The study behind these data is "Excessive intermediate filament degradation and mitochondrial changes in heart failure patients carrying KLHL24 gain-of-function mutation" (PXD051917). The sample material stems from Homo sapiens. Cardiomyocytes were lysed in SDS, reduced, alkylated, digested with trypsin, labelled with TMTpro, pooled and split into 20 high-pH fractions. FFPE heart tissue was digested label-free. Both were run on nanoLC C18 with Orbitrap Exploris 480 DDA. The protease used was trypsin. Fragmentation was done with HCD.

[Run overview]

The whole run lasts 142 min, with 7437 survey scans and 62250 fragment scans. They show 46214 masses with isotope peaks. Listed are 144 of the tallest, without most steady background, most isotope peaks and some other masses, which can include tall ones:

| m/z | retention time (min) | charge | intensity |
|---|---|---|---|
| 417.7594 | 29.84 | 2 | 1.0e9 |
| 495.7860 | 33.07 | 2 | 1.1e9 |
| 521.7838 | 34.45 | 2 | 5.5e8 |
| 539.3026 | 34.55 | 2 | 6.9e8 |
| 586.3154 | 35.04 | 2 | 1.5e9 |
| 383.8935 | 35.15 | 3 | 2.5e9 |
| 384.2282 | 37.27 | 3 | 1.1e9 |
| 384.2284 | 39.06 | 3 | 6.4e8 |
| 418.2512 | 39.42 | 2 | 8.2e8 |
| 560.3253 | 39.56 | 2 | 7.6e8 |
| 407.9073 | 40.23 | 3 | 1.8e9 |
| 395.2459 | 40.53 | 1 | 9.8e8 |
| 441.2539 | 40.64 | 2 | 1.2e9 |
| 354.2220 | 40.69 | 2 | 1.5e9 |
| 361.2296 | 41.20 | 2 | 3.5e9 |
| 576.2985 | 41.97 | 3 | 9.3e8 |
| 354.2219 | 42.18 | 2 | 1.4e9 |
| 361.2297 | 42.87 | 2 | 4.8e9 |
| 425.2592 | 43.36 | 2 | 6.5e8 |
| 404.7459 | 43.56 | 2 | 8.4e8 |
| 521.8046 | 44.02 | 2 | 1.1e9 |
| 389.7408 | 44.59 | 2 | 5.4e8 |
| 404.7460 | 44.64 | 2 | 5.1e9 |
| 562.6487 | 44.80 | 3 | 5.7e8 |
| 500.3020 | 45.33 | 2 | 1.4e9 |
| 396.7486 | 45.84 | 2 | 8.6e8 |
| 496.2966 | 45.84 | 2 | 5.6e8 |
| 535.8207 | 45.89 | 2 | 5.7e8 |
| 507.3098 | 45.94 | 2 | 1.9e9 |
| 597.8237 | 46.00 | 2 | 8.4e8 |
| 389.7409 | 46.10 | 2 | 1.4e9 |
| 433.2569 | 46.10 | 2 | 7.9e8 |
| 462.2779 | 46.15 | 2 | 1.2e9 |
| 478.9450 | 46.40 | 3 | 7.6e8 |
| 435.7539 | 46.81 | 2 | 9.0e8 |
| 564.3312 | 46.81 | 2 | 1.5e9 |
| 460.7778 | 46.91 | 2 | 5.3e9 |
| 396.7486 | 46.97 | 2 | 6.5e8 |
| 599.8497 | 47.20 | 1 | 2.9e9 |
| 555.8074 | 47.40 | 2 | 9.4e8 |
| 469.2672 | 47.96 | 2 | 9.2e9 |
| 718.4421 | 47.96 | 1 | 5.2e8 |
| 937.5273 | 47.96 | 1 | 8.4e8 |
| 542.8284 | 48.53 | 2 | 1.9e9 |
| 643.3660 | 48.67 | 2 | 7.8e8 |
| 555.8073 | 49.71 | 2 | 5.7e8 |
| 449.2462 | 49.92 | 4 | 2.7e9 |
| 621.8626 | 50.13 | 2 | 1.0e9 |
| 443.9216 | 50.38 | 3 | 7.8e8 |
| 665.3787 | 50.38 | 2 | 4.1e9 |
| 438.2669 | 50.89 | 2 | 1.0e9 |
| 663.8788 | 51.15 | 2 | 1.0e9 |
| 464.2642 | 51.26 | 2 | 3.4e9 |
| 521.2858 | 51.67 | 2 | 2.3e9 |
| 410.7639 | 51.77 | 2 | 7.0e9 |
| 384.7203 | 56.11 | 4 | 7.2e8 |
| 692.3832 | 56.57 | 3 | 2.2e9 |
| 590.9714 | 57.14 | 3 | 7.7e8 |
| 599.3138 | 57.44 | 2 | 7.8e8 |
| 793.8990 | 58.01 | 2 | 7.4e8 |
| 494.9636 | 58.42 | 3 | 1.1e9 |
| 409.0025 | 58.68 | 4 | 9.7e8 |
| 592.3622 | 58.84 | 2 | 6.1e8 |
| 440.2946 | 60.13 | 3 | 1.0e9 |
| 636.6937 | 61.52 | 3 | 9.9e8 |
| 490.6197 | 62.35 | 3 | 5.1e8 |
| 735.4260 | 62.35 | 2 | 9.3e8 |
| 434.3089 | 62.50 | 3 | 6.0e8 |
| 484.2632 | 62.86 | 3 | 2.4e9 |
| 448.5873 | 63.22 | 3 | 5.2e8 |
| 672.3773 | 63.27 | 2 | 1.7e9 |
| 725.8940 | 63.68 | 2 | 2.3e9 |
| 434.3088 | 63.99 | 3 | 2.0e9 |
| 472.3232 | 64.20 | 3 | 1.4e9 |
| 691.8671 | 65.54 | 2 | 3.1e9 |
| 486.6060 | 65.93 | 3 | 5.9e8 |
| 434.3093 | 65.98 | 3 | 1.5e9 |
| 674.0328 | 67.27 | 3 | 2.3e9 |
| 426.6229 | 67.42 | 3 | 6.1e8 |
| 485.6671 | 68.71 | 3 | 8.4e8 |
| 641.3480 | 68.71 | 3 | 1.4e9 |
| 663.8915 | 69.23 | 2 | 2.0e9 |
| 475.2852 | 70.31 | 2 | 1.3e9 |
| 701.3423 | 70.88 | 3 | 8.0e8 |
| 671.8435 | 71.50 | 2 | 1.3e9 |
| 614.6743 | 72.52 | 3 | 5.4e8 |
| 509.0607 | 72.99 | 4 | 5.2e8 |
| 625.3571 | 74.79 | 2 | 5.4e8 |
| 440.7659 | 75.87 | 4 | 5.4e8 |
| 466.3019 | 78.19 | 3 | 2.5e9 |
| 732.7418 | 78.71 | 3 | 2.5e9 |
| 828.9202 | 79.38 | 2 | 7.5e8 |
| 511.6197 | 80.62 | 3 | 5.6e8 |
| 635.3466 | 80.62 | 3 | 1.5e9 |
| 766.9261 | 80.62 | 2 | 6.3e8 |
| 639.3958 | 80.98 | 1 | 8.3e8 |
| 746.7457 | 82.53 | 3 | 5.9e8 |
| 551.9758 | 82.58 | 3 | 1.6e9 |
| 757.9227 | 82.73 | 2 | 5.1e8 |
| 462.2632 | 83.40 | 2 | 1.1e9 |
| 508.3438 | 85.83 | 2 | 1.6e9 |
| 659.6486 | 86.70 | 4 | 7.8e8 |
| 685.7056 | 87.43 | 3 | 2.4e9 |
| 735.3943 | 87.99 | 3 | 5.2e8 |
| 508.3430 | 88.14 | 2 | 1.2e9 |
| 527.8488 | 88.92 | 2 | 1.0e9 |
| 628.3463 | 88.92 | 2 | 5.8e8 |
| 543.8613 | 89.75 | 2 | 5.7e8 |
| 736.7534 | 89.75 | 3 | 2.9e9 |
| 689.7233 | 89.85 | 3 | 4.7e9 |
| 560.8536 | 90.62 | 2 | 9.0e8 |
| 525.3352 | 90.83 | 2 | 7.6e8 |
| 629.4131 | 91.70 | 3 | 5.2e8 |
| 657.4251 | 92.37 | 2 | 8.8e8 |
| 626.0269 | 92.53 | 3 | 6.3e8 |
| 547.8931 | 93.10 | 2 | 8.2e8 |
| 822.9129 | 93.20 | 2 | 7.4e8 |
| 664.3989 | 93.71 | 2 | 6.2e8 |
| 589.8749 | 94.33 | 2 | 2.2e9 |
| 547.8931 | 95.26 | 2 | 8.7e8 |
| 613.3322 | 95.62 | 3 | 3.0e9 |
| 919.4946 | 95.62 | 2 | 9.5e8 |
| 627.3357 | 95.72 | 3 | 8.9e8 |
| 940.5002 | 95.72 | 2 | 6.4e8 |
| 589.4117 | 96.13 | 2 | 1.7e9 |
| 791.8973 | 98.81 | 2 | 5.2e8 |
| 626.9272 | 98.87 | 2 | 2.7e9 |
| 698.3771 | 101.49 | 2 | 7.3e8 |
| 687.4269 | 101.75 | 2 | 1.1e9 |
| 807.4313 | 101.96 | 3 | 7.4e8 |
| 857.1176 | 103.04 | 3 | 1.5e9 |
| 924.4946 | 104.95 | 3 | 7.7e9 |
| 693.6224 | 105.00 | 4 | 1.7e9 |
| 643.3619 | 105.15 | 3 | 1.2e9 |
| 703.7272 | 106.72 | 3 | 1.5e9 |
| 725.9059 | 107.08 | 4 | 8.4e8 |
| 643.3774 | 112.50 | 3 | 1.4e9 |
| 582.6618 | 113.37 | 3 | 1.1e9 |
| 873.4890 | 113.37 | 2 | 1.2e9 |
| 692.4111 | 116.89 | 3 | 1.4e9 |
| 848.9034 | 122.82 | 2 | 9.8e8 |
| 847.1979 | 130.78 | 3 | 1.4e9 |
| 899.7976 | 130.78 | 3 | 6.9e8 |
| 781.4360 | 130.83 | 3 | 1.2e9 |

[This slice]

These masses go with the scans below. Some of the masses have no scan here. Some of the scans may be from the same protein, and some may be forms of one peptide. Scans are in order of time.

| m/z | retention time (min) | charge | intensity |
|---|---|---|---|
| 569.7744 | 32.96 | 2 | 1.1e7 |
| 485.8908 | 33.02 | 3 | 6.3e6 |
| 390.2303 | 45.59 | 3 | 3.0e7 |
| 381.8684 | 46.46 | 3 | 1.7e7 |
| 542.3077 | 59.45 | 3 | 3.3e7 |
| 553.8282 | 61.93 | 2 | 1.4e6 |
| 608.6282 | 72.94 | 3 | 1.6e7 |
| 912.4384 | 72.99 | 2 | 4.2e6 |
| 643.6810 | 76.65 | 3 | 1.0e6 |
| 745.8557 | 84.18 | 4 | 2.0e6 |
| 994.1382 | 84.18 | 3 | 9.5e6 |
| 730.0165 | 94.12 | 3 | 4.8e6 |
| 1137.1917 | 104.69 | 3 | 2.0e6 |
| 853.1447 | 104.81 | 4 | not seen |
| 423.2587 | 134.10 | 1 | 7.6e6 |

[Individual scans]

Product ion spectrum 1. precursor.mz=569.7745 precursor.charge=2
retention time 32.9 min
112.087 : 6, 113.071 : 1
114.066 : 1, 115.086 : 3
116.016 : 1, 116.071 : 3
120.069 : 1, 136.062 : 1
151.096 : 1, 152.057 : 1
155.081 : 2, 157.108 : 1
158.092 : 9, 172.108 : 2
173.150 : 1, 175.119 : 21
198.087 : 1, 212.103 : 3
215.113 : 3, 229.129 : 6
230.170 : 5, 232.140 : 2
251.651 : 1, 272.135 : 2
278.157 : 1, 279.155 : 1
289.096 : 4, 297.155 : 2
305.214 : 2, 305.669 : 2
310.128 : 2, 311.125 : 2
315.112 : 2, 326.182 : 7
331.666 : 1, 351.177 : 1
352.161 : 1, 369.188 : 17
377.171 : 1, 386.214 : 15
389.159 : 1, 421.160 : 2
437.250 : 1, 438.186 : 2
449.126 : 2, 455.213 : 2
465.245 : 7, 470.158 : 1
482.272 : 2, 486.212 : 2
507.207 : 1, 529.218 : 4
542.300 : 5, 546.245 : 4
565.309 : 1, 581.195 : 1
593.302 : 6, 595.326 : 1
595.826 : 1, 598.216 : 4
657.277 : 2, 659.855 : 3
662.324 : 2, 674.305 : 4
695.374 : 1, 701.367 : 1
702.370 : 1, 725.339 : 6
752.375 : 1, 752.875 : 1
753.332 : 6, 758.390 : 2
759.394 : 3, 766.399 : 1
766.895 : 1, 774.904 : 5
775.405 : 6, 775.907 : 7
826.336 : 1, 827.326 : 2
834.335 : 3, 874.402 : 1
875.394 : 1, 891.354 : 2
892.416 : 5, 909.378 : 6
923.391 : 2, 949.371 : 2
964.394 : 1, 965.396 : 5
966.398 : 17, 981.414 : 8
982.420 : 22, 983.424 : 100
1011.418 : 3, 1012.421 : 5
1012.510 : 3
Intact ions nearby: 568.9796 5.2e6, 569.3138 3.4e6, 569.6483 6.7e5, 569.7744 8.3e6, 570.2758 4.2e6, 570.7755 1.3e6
Top hit: [+304.2071]-C[+57.0215]QC[+57.0215]PGGR [0.98]
Ions assigned:
175.119: y1
232.140: y2
386.214: y4
546.245: y5
674.305: y6
465.245: b1
593.302: b2
753.332: b3
157.108: y1-H2O
158.092: y1-NH3
215.113: y2-NH3
272.135: y3-NH3
369.188: y4-NH3
529.218: y5-NH3
657.277: y6-NH3
437.250: a1
565.309: a2
725.339: a3
212.103: internal-PGG
315.112: internal-C[+57.0215]PG
112.087: immonium R-NH3
305.214: intact tag

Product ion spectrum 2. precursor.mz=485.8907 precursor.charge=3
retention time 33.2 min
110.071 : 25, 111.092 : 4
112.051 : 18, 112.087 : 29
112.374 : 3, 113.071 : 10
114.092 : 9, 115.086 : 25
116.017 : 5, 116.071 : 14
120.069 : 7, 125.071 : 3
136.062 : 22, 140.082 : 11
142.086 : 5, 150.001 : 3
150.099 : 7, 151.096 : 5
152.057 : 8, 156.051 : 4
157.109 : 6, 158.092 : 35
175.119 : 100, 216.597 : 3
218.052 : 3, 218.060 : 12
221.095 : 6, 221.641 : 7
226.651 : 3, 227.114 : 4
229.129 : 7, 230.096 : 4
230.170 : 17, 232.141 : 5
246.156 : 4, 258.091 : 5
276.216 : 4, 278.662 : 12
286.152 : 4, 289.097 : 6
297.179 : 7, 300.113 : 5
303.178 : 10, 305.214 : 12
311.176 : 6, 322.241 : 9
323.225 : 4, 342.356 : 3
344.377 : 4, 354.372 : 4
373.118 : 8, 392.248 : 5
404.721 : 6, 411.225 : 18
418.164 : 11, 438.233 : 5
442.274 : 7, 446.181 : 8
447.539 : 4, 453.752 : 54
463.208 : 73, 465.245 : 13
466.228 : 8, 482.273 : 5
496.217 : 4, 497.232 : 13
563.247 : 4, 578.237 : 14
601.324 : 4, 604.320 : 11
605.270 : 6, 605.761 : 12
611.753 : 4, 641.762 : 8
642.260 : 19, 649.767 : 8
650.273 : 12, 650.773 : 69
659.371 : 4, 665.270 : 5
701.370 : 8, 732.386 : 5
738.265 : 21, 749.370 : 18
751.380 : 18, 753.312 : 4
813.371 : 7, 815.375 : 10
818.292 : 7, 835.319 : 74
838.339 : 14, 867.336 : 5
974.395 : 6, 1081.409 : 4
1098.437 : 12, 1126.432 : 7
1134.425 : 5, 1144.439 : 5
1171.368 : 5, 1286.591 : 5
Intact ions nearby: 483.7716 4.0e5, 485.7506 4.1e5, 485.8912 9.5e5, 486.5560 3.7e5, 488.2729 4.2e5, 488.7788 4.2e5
Top hit: [+304.2071]-C[+57.0215]RPC[+57.0215]DC[+57.0215]GAR [0.99]
Ions assigned:
175.119: y1
246.156: y2
303.178: y3
463.208: y4
578.237: y5
738.265: y6
835.319: y7
418.164: y7(2+)
496.217: y8(2+)
465.245: b1
311.176: b2(2+)
497.232: b5(2+)
605.761: b7(2+)
157.109: y1-H2O
158.092: y1-NH3
229.129: y2-NH3
286.152: y3-NH3
446.181: y4-NH3
818.292: y7-NH3
974.395: y8-NH3
604.320: b2-NH3
701.370: b3-NH3
289.097: internal-C[+57.0215]GA
373.118: internal-PC[+57.0215]D
112.087: immonium R-NH3
305.214: intact tag

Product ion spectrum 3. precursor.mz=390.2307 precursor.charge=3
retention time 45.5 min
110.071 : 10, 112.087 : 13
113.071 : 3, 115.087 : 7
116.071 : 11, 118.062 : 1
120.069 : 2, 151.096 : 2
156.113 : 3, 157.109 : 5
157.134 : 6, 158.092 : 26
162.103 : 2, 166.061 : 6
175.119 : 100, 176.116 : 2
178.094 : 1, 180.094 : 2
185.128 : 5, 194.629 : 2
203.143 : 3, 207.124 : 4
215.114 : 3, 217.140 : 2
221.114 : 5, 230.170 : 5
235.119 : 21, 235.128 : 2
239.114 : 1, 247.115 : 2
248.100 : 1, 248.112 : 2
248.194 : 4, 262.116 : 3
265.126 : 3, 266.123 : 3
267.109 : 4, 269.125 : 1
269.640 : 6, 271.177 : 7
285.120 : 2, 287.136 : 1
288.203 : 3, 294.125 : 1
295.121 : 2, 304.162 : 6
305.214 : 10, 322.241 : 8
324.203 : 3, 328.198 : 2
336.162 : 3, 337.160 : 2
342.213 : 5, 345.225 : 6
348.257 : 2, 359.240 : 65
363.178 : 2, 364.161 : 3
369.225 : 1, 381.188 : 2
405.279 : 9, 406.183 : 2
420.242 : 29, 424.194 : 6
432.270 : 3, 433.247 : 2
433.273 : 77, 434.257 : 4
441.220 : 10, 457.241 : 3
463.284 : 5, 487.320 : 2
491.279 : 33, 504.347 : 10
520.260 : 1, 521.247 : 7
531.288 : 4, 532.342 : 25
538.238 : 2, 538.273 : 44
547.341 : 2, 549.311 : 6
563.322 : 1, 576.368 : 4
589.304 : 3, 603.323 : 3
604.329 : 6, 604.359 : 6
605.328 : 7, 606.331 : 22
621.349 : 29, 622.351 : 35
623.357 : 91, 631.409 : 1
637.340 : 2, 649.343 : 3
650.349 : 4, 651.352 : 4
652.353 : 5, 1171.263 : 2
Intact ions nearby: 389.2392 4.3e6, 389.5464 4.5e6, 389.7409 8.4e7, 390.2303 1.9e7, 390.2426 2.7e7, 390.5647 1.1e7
Top hit: [+304.2071]-QVVPHER [0.99]
Ions assigned:
175.119: y1
304.162: y2
441.220: y3
221.114: y3(2+)
538.273: y4
269.640: y4(2+)
180.094: y4(3+)
637.340: y5
433.273: b1
532.342: b2
631.409: b3
157.109: y1-H2O
158.092: y1-NH3
287.136: y2-NH3
424.194: y3-NH3
520.260: y4-H2O
521.247: y4-NH3
405.279: a1
504.347: a2
364.161: internal-PHE
110.071: immonium H
112.087: immonium R-NH3
305.214: intact tag

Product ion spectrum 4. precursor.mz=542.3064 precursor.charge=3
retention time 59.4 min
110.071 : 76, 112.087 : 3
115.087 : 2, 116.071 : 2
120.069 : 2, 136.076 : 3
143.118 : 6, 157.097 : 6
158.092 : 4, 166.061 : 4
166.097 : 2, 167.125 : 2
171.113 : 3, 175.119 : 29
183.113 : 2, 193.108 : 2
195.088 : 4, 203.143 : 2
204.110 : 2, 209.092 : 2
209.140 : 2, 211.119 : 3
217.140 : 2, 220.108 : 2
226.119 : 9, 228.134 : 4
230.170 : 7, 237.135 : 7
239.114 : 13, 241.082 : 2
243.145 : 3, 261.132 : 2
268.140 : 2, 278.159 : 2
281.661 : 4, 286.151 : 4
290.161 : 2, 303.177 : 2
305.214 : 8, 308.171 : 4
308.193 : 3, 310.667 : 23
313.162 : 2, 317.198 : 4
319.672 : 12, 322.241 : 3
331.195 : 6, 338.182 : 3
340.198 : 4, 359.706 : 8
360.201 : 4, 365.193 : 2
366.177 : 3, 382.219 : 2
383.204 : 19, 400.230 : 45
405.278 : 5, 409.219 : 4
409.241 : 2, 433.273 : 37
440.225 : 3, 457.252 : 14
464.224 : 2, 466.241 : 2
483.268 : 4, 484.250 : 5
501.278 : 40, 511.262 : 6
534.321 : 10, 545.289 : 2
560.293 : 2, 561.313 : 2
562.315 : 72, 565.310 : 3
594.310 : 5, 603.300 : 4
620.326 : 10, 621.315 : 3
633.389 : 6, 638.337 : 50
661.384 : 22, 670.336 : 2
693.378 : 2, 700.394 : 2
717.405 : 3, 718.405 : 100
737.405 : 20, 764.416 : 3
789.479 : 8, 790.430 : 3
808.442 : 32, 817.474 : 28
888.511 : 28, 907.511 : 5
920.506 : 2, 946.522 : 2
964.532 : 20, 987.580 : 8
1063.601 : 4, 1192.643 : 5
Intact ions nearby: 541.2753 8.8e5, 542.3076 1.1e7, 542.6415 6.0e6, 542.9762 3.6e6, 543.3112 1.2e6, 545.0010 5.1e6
Top hit: [+304.2071]-QEVGVAVHTPQR [0.99]
Ions assigned:
175.119: y1
303.177: y2
400.230: y3
501.278: y4
638.337: y5
319.672: y5(2+)
737.405: y6
808.442: y7
907.511: y8
964.532: y9
1063.601: y10
1192.643: y11
433.273: b1
562.315: b2
661.384: b3
718.405: b4
817.474: b5
888.511: b6
987.580: b7
158.092: y1-NH3
286.151: y2-NH3
382.219: y3-H2O
383.204: y3-NH3
483.268: y4-H2O
484.250: y4-NH3
620.326: y5-H2O
621.315: y5-NH3
310.667: y5-H2O(2+)
360.201: y6-H2O(2+)
790.430: y7-H2O
946.522: y9-H2O
545.289: b2-NH3
700.394: b4-H2O
405.278: a1
534.321: a2
633.389: a3
789.479: a5
143.118: internal-VA-CO
157.097: internal-VG
171.113: internal-VA
209.140: internal-VH-CO
211.119: internal-HT-CO
226.119: internal-PQ
228.134: internal-GVA
237.135: internal-VH
239.114: internal-HT
308.171: internal-AVH
338.182: internal-VHT
409.219: internal-AVHT
464.224: internal-HTPQ
110.071: immonium H
112.087: immonium R-NH3
305.214: intact tag

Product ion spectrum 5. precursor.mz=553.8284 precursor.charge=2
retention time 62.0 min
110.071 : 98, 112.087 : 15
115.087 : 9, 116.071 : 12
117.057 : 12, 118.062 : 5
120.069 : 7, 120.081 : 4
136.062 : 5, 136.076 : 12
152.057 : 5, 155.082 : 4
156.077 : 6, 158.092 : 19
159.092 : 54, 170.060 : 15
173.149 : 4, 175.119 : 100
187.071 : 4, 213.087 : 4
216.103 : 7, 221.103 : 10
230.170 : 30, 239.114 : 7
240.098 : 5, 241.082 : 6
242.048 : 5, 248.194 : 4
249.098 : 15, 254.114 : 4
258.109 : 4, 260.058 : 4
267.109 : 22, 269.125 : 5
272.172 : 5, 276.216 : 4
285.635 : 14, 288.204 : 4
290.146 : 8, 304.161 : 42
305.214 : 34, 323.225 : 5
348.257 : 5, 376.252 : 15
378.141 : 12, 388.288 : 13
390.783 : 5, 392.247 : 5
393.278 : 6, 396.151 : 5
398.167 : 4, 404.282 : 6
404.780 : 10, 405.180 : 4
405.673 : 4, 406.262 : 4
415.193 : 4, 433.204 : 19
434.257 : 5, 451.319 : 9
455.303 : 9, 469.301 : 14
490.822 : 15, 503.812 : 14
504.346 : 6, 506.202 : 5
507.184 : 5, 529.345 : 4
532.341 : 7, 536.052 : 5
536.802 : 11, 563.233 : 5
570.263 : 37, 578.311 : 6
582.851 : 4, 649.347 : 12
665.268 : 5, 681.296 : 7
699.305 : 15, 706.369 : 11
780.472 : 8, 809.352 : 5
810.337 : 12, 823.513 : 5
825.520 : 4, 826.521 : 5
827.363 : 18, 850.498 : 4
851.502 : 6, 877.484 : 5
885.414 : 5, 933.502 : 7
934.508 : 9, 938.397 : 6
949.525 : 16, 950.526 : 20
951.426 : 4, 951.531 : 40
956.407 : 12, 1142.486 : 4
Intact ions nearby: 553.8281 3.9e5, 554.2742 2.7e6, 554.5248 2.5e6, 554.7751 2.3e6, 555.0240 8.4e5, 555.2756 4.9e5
Top hit: [+304.2071]-SGEQLLR [0.85] / [+304.2071]-SGEQILR [0.05]
Ions assigned (top candidate):
175.119: y1
288.204: y2
529.345: y4
392.247: b1
578.311: b3
706.369: b4
158.092: y1-NH3
112.087: immonium R-NH3
305.214: intact tag

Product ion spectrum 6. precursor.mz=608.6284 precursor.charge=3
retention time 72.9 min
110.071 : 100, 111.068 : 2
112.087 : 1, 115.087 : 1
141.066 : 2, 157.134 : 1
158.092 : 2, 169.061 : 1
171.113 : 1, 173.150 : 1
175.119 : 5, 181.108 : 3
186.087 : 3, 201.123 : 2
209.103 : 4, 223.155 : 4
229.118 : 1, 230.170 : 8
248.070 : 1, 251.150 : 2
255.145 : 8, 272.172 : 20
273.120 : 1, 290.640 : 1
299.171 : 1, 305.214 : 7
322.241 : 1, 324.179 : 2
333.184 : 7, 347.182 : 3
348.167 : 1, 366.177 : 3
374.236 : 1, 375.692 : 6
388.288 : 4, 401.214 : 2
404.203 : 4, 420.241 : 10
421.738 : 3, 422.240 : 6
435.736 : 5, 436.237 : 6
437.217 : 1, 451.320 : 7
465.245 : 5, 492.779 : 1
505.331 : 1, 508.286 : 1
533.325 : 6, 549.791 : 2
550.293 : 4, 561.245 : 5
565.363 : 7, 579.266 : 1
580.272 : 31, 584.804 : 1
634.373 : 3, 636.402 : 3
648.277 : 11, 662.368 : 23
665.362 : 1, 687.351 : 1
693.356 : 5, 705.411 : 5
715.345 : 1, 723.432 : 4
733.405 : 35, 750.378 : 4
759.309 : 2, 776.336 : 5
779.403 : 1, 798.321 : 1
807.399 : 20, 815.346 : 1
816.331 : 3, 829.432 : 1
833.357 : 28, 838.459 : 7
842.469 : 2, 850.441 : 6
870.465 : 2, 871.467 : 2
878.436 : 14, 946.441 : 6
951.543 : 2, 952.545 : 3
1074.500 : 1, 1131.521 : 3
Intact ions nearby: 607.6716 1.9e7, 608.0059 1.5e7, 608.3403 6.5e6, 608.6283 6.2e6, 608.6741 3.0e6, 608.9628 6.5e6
Top hit: [+304.2071]-C[+57.0215]DIGGALGQSC[+57.0215]EPR [0.99]
Ions assigned:
175.119: y1
272.172: y2
401.214: y3
561.245: y4
648.277: y5
776.336: y6
833.357: y7
946.441: y8
1074.500: y10
1131.521: y11
465.245: b1
580.272: b2
693.356: b3
750.378: b4
807.399: b5
878.436: b6
158.092: y1-NH3
255.145: y2-NH3
759.309: y6-NH3
815.346: y7-H2O
816.331: y7-NH3
665.362: a3
779.403: a5
850.441: a6
186.087: internal-GGA
273.120: internal-GQS
299.171: internal-LGQ
112.087: immonium R-NH3
305.214: intact tag

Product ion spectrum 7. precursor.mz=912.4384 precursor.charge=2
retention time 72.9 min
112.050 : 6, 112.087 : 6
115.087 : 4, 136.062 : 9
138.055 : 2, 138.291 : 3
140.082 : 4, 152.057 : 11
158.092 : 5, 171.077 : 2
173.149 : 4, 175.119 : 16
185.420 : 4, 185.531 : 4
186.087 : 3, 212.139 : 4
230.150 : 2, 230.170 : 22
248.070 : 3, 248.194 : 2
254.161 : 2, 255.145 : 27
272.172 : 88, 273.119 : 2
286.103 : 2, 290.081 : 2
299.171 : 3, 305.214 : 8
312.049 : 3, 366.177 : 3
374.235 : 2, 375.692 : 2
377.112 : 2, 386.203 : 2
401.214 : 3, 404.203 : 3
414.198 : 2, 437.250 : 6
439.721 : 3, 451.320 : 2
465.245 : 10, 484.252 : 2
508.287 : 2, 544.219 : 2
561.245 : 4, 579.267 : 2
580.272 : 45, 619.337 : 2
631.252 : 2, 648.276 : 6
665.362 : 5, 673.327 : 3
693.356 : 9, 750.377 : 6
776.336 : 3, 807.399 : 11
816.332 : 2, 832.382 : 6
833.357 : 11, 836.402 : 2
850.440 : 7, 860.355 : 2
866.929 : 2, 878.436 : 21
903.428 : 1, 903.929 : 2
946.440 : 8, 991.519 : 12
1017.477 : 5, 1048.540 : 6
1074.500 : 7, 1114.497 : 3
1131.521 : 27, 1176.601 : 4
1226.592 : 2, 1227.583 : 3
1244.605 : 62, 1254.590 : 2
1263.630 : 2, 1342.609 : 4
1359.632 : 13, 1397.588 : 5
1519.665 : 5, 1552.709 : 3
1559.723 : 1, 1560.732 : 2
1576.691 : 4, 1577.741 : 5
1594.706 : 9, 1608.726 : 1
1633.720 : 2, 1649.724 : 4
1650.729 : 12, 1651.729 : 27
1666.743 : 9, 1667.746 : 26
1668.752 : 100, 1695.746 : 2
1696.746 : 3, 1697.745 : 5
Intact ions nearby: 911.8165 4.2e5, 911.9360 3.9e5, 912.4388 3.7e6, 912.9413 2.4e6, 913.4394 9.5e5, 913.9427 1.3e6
Same neutral mass as scan 6, in a different charge state and at about the same time. Shared peaks include that scan's y3, y4, y5, y6, y7, y8, y10 and y11.
Top hit: [+304.2071]-C[+57.0215]DIGGALGQSC[+57.0215]EPR [0.99]
Ions assigned:
175.119: y1
272.172: y2
401.214: y3
561.245: y4
648.276: y5
776.336: y6
833.357: y7
946.440: y8
1017.477: y9
1074.500: y10
1131.521: y11
1244.605: y12
1359.632: y13
465.245: b1
580.272: b2
693.356: b3
750.377: b4
807.399: b5
878.436: b6
991.519: b7
1048.540: b8
1176.601: b9
1263.630: b10
1552.709: b12
158.092: y1-NH3
254.161: y2-H2O
255.145: y2-NH3
544.219: y4-NH3
631.252: y5-NH3
816.332: y7-NH3
1114.497: y11-NH3
1226.592: y12-H2O
1227.583: y12-NH3
1342.609: y13-NH3
437.250: a1
665.362: a3
850.440: a6
903.428: prec-H2O(2+)
903.929: prec-NH3(2+)
186.087: internal-GQ
248.070: internal-SC[+57.0215]
273.119: internal-GQS
290.081: internal-C[+57.0215]E
299.171: internal-LGQ
377.112: internal-SC[+57.0215]E
386.203: internal-LGQS
112.087: immonium R-NH3
305.214: intact tag

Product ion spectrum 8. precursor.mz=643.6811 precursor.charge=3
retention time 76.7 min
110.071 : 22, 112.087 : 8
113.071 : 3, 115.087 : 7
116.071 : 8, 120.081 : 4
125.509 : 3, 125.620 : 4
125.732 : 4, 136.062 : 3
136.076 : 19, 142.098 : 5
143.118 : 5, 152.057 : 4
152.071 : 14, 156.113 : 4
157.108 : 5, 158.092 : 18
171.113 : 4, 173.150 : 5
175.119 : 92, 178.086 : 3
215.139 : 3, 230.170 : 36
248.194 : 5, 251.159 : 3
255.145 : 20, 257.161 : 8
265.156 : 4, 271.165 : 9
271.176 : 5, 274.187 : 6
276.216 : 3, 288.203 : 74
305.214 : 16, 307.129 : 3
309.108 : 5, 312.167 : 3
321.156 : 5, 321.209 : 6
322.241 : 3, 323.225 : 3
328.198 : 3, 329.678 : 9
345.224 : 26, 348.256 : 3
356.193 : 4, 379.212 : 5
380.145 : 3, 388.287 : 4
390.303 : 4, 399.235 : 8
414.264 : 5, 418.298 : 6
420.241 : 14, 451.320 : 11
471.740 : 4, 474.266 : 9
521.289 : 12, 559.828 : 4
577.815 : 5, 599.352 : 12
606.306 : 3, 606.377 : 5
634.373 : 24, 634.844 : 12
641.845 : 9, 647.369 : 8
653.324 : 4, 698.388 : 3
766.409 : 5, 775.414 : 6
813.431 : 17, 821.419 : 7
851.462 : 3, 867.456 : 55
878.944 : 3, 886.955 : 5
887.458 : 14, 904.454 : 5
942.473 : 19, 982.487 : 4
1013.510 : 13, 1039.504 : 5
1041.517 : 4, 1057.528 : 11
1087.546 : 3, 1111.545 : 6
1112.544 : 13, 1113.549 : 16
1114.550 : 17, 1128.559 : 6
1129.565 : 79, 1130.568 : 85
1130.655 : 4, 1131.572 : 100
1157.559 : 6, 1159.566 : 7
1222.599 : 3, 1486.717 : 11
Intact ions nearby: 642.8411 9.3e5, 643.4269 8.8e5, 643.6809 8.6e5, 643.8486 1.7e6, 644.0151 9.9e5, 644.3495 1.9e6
Top hit: [+304.2071]-DRLAQHEAGLMDLR [0.99]
Ions assigned:
175.119: y1
288.203: y2
775.414: y7
904.454: y8
1041.517: y9
420.241: b1
577.815: b7(2+)
641.845: b9(2+)
698.388: b10(2+)
821.419: b12(2+)
157.108: y1-H2O
158.092: y1-NH3
271.176: y2-NH3
1222.599: y11-H2O
110.071: immonium H
112.087: immonium R-NH3
305.214: intact tag

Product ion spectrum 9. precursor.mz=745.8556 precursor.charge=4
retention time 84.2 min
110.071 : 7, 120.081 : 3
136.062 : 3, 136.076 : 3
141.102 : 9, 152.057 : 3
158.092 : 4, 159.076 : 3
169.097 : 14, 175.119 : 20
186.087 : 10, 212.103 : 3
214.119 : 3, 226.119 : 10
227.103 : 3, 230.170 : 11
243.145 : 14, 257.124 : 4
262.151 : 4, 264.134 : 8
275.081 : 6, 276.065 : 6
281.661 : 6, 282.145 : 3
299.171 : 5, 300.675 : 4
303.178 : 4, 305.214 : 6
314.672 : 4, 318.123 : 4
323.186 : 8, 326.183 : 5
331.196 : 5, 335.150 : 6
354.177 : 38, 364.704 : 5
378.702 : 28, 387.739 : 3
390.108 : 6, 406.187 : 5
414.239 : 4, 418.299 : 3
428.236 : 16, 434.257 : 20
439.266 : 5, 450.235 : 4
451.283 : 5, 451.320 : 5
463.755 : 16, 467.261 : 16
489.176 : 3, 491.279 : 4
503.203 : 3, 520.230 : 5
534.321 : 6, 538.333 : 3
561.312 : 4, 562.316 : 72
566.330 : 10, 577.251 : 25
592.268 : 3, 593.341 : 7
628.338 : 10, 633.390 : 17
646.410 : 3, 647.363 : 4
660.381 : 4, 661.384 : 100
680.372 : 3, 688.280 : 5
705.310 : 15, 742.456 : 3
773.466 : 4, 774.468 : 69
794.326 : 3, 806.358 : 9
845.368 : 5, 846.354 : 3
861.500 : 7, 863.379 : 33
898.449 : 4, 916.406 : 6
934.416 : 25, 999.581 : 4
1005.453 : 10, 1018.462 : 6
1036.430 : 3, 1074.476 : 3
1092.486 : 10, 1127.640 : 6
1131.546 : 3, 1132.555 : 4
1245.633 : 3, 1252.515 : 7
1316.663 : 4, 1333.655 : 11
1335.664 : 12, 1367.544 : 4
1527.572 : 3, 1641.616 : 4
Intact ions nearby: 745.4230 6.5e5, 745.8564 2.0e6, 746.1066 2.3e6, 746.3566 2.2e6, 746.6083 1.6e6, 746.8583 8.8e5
Top hit: [+304.2071]-EQVLPAGQIVNC[+57.0215]DC[+57.0215]SAAGTQGNAC[+57.0215]R [0.99]
Ions assigned:
175.119: y1
335.150: y2
406.187: y3
520.230: y4
577.251: y5
705.310: y6
806.358: y7
863.379: y8
934.416: y9
1005.453: y10
1092.486: y11
1252.515: y12
1367.544: y13
1527.572: y14
1641.616: y15
434.257: b1
562.316: b2
661.384: b3
774.468: b4
999.581: b7
1127.640: b8
158.092: y1-NH3
318.123: y2-NH3
503.203: y4-NH3
688.280: y6-NH3
845.368: y8-H2O
846.354: y8-NH3
916.406: y9-H2O
1074.476: y11-H2O
534.321: a2
633.390: a3
141.102: internal-PA-CO
159.076: internal-SA
169.097: internal-PA
186.087: internal-GQ
214.119: internal-VN
226.119: internal-PAG
257.124: internal-AGQ
275.081: internal-NC[+57.0215]
276.065: internal-C[+57.0215]D
299.171: internal-GQI
354.177: internal-PAGQ
390.108: internal-NC[+57.0215]D
467.261: internal-PAGQI
489.176: internal-VNC[+57.0215]D
566.330: internal-PAGQIV
305.214: intact tag

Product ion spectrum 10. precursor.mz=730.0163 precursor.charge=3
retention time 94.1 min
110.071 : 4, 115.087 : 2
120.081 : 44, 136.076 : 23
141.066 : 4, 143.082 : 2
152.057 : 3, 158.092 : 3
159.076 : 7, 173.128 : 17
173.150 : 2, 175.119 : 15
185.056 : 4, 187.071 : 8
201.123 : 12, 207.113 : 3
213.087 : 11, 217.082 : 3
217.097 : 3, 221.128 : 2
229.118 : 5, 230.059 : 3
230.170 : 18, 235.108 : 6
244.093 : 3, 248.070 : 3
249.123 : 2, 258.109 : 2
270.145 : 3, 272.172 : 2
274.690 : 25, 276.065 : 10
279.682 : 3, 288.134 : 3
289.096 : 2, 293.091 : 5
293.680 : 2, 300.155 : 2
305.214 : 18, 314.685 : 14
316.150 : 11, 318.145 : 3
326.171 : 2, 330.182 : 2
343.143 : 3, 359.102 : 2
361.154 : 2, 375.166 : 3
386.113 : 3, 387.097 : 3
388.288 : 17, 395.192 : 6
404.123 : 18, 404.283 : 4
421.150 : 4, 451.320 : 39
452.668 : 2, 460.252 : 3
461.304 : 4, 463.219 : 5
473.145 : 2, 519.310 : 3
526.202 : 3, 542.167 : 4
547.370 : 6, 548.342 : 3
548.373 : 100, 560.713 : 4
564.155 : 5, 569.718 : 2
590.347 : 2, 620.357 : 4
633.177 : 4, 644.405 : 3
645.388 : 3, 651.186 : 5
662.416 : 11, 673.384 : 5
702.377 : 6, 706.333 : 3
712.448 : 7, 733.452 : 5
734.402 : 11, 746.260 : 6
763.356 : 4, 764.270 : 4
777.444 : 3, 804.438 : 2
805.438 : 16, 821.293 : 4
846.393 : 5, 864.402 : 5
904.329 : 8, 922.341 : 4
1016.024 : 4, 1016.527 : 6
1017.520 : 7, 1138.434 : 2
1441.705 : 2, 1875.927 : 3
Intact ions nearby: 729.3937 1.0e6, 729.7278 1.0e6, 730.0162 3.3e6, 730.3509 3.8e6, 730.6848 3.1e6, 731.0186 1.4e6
Top hit: C[+57.0215]DQC[+57.0215]SLGTFSLDAANPK[+304.2071] [0.99]
Ions assigned:
451.320: y1
548.373: y2
274.690: y2(2+)
662.416: y3
733.452: y4
276.065: b2
404.123: b3
564.155: b4
651.186: b5
764.270: b6
821.293: b7
922.341: b8
644.405: y3-H2O
645.388: y3-NH3
804.438: y13-NH3(2+)
386.113: b3-H2O
387.097: b3-NH3
633.177: b5-H2O
746.260: b6-H2O
904.329: b8-H2O
1138.434: b10-H2O
248.070: a2
115.087: internal-AA-CO
141.066: internal-GT-H2O
143.082: internal-AA
159.076: internal-GT
173.128: internal-SL-CO
187.071: internal-DA
201.123: internal-SL
207.113: internal-FS-CO
217.097: internal-FS-H2O
221.128: internal-TF-CO
229.118: internal-LD
235.108: internal-FS
244.093: internal-DQ
249.123: internal-TF
258.109: internal-DAA
289.096: internal-QC[+57.0215]
300.155: internal-LDA
316.150: internal-SLD
343.143: internal-C[+57.0215]SL-H2O
361.154: internal-C[+57.0215]SL
463.219: internal-FSLD
120.081: immonium F
305.214: intact tag

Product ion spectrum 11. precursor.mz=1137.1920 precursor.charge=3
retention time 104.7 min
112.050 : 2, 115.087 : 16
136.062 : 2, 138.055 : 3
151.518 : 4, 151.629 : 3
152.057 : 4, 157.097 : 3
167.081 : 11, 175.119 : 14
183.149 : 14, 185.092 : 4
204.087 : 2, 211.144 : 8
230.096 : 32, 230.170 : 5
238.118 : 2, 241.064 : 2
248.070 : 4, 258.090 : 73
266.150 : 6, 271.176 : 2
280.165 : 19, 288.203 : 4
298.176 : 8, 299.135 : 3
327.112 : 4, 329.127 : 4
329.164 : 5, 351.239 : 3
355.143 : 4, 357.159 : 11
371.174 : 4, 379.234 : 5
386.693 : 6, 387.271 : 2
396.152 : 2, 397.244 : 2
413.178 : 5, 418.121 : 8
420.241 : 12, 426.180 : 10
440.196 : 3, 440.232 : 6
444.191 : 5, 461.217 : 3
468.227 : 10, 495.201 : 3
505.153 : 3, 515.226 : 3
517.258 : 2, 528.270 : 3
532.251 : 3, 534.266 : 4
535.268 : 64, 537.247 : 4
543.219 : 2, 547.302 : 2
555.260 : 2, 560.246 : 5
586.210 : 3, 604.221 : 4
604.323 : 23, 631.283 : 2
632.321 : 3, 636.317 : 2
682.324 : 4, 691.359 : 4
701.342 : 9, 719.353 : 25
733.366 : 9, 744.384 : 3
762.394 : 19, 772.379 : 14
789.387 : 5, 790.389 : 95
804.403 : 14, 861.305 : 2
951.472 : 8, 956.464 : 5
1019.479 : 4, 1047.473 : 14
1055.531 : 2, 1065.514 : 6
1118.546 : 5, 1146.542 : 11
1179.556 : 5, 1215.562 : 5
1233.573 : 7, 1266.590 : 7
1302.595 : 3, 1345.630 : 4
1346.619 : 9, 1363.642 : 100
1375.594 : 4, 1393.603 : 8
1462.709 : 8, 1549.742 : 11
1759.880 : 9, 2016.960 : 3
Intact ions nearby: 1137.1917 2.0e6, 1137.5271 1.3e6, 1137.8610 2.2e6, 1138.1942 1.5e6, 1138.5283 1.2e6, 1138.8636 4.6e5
Top hit: [+304.2071]-DDPSAPC[+57.0215]VSC[+57.0215]PC[+57.0215]PLSVPSNNFAEGC[+57.0215]VLR [0.99]
Ions assigned:
175.119: y1
288.203: y2
387.271: y3
547.302: y4
604.323: y5
733.366: y6
804.403: y7
951.472: y8
1065.514: y9
1179.556: y10
1266.590: y11
1363.642: y12
682.324: y12(2+)
1462.709: y13
1549.742: y14
1759.880: y16
2016.960: y18
420.241: b1
535.268: b2
632.321: b3
719.353: b4
790.389: b5
1047.473: b7
1146.542: b8
1233.573: b9
1393.603: b10
271.176: y2-NH3
1345.630: y12-H2O
1346.619: y12-NH3
517.258: b2-H2O
701.342: b4-H2O
772.379: b5-H2O
1215.562: b9-H2O
1375.594: b10-H2O
691.359: a4
762.394: a5
1019.479: a7
1118.546: a8
157.097: internal-PS-CO
167.081: internal-PS-H2O
183.149: internal-PL-CO
185.092: internal-PS
211.144: internal-PL
230.096: internal-PC[+57.0215]-CO
248.070: internal-SC[+57.0215]
258.090: internal-PC[+57.0215]
280.165: internal-PLS-H2O
298.176: internal-PLS
299.135: internal-PSN
329.127: internal-APC[+57.0215]
355.143: internal-PC[+57.0215]P
357.159: internal-PC[+57.0215]V
371.174: internal-C[+57.0215]PL
397.244: internal-PLSV
413.178: internal-PSNN
418.121: internal-C[+57.0215]PC[+57.0215]
444.191: internal-PC[+57.0215]VS
468.227: internal-PC[+57.0215]PL
505.153: internal-SC[+57.0215]PC[+57.0215]
555.260: internal-PC[+57.0215]PLS
560.246: internal-PSNNF
604.221: internal-PC[+57.0215]VSC[+57.0215]
631.283: internal-PSNNFA

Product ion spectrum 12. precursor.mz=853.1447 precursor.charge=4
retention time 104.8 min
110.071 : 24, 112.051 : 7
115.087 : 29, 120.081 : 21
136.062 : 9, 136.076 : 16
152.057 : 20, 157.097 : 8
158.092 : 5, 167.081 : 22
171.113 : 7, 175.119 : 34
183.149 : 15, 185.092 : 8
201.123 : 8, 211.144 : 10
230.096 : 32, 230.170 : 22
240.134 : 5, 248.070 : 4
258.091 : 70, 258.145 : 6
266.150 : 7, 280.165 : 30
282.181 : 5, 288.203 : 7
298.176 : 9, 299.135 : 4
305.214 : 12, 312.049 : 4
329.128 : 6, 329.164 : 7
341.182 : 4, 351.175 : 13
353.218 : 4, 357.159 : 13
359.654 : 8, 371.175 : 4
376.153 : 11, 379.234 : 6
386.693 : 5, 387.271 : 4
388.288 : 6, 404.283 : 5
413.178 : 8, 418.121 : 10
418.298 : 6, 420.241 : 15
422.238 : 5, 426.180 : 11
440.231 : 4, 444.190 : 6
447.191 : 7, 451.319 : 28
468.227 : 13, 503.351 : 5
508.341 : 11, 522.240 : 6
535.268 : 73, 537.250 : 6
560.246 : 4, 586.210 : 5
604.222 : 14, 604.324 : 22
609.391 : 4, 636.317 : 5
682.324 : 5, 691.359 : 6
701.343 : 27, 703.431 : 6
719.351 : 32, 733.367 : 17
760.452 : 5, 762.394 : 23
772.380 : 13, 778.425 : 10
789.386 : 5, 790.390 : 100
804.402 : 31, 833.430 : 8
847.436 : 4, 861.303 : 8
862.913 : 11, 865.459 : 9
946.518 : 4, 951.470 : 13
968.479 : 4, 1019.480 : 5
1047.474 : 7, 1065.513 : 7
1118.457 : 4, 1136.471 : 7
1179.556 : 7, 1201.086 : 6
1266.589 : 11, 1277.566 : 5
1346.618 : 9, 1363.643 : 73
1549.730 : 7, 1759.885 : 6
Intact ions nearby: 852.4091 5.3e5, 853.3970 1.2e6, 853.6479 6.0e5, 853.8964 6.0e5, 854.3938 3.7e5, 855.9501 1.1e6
Same neutral mass as scan 11, at another charge and at about the same time. Shared peaks include that scan's y8, y9, y10, y11, y12, y12(2+), y14 and y16.
Top hit: [+304.2071]-DDPSAPC[+57.0215]VSC[+57.0215]PC[+57.0215]PLSVPSNNFAEGC[+57.0215]VLR [0.99]
Ions assigned:
175.119: y1
288.203: y2
387.271: y3
604.324: y5
733.367: y6
804.402: y7
951.470: y8
1065.513: y9
1179.556: y10
1266.589: y11
1363.643: y12
682.324: y12(2+)
1549.730: y14
1759.885: y16
420.241: b1
535.268: b2
719.351: b4
790.390: b5
1047.474: b7
158.092: y1-NH3
1346.618: y12-NH3
701.343: b4-H2O
772.380: b5-H2O
691.359: a4
762.394: a5
1019.480: a7
157.097: internal-PS-CO
167.081: internal-PS-H2O
183.149: internal-PL-CO
185.092: internal-PS
201.123: internal-LS
211.144: internal-PL
230.096: internal-PC[+57.0215]-CO
248.070: internal-SC[+57.0215]
258.091: internal-PC[+57.0215]
280.165: internal-PLS-H2O
298.176: internal-PLS
299.135: internal-PSN
329.128: internal-APC[+57.0215]
357.159: internal-PC[+57.0215]V
371.175: internal-C[+57.0215]PL
413.178: internal-PSNN
418.121: internal-C[+57.0215]PC[+57.0215]
444.190: internal-PC[+57.0215]VS
468.227: internal-PC[+57.0215]PL
560.246: internal-PSNNF
604.222: internal-PC[+57.0215]VSC[+57.0215]
120.081: immonium F
305.214: intact tag

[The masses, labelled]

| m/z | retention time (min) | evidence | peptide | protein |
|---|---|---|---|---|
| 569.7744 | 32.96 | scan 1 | [+304.2071]-C[+57.0215]QC[+57.0215]PGGR | LAMA5 |
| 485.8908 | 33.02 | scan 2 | [+304.2071]-C[+57.0215]RPC[+57.0215]DC[+57.0215]GAR | LAMA5 |
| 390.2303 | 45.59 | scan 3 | [+304.2071]-QVVPHER | LAMA5 |
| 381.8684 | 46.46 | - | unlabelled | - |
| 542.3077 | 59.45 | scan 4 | [+304.2071]-QEVGVAVHTPQR | LAMA5 |
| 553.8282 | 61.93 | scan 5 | [+304.2071]-SGEQLLR | LAMA5 (or a close relative) |
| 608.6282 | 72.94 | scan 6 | [+304.2071]-C[+57.0215]DIGGALGQSC[+57.0215]EPR | LAMA5 |
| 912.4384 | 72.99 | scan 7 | [+304.2071]-C[+57.0215]DIGGALGQSC[+57.0215]EPR | LAMA5 |
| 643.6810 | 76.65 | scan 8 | [+304.2071]-DRLAQHEAGLMDLR | LAMA5 |
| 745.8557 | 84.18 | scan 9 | [+304.2071]-EQVLPAGQIVNC[+57.0215]DC[+57.0215]SAAGTQGNAC[+57.0215]R | LAMA5 |
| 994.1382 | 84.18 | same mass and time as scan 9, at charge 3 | [+304.2071]-EQVLPAGQIVNC[+57.0215]DC[+57.0215]SAAGTQGNAC[+57.0215]R | LAMA5 |
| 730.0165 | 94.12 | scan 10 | C[+57.0215]DQC[+57.0215]SLGTFSLDAANPK[+304.2071] | LAMA5 |
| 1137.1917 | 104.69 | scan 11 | [+304.2071]-DDPSAPC[+57.0215]VSC[+57.0215]PC[+57.0215]PLSVPSNNFAEGC[+57.0215]VLR | LAMA5 |
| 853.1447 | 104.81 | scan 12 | [+304.2071]-DDPSAPC[+57.0215]VSC[+57.0215]PC[+57.0215]PLSVPSNNFAEGC[+57.0215]VLR | LAMA5 |
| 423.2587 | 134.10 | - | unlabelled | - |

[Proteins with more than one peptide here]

- Scans 1, 2, 3, 4, 5, 6, 7, 8, 9, 10, 11 and 12: 10 peptides of Laminin subunit alpha-5 (LAMA5, O15230). These scans cover residues 483-507, 831-844, 1122-1133, 1481-1489, 1607-1623, 1661-1667, 1904-1931, 2117-2123, 2308-2314 and 2372-2385 of its 3695 residues. 1 of the peptides could also come from a close relative.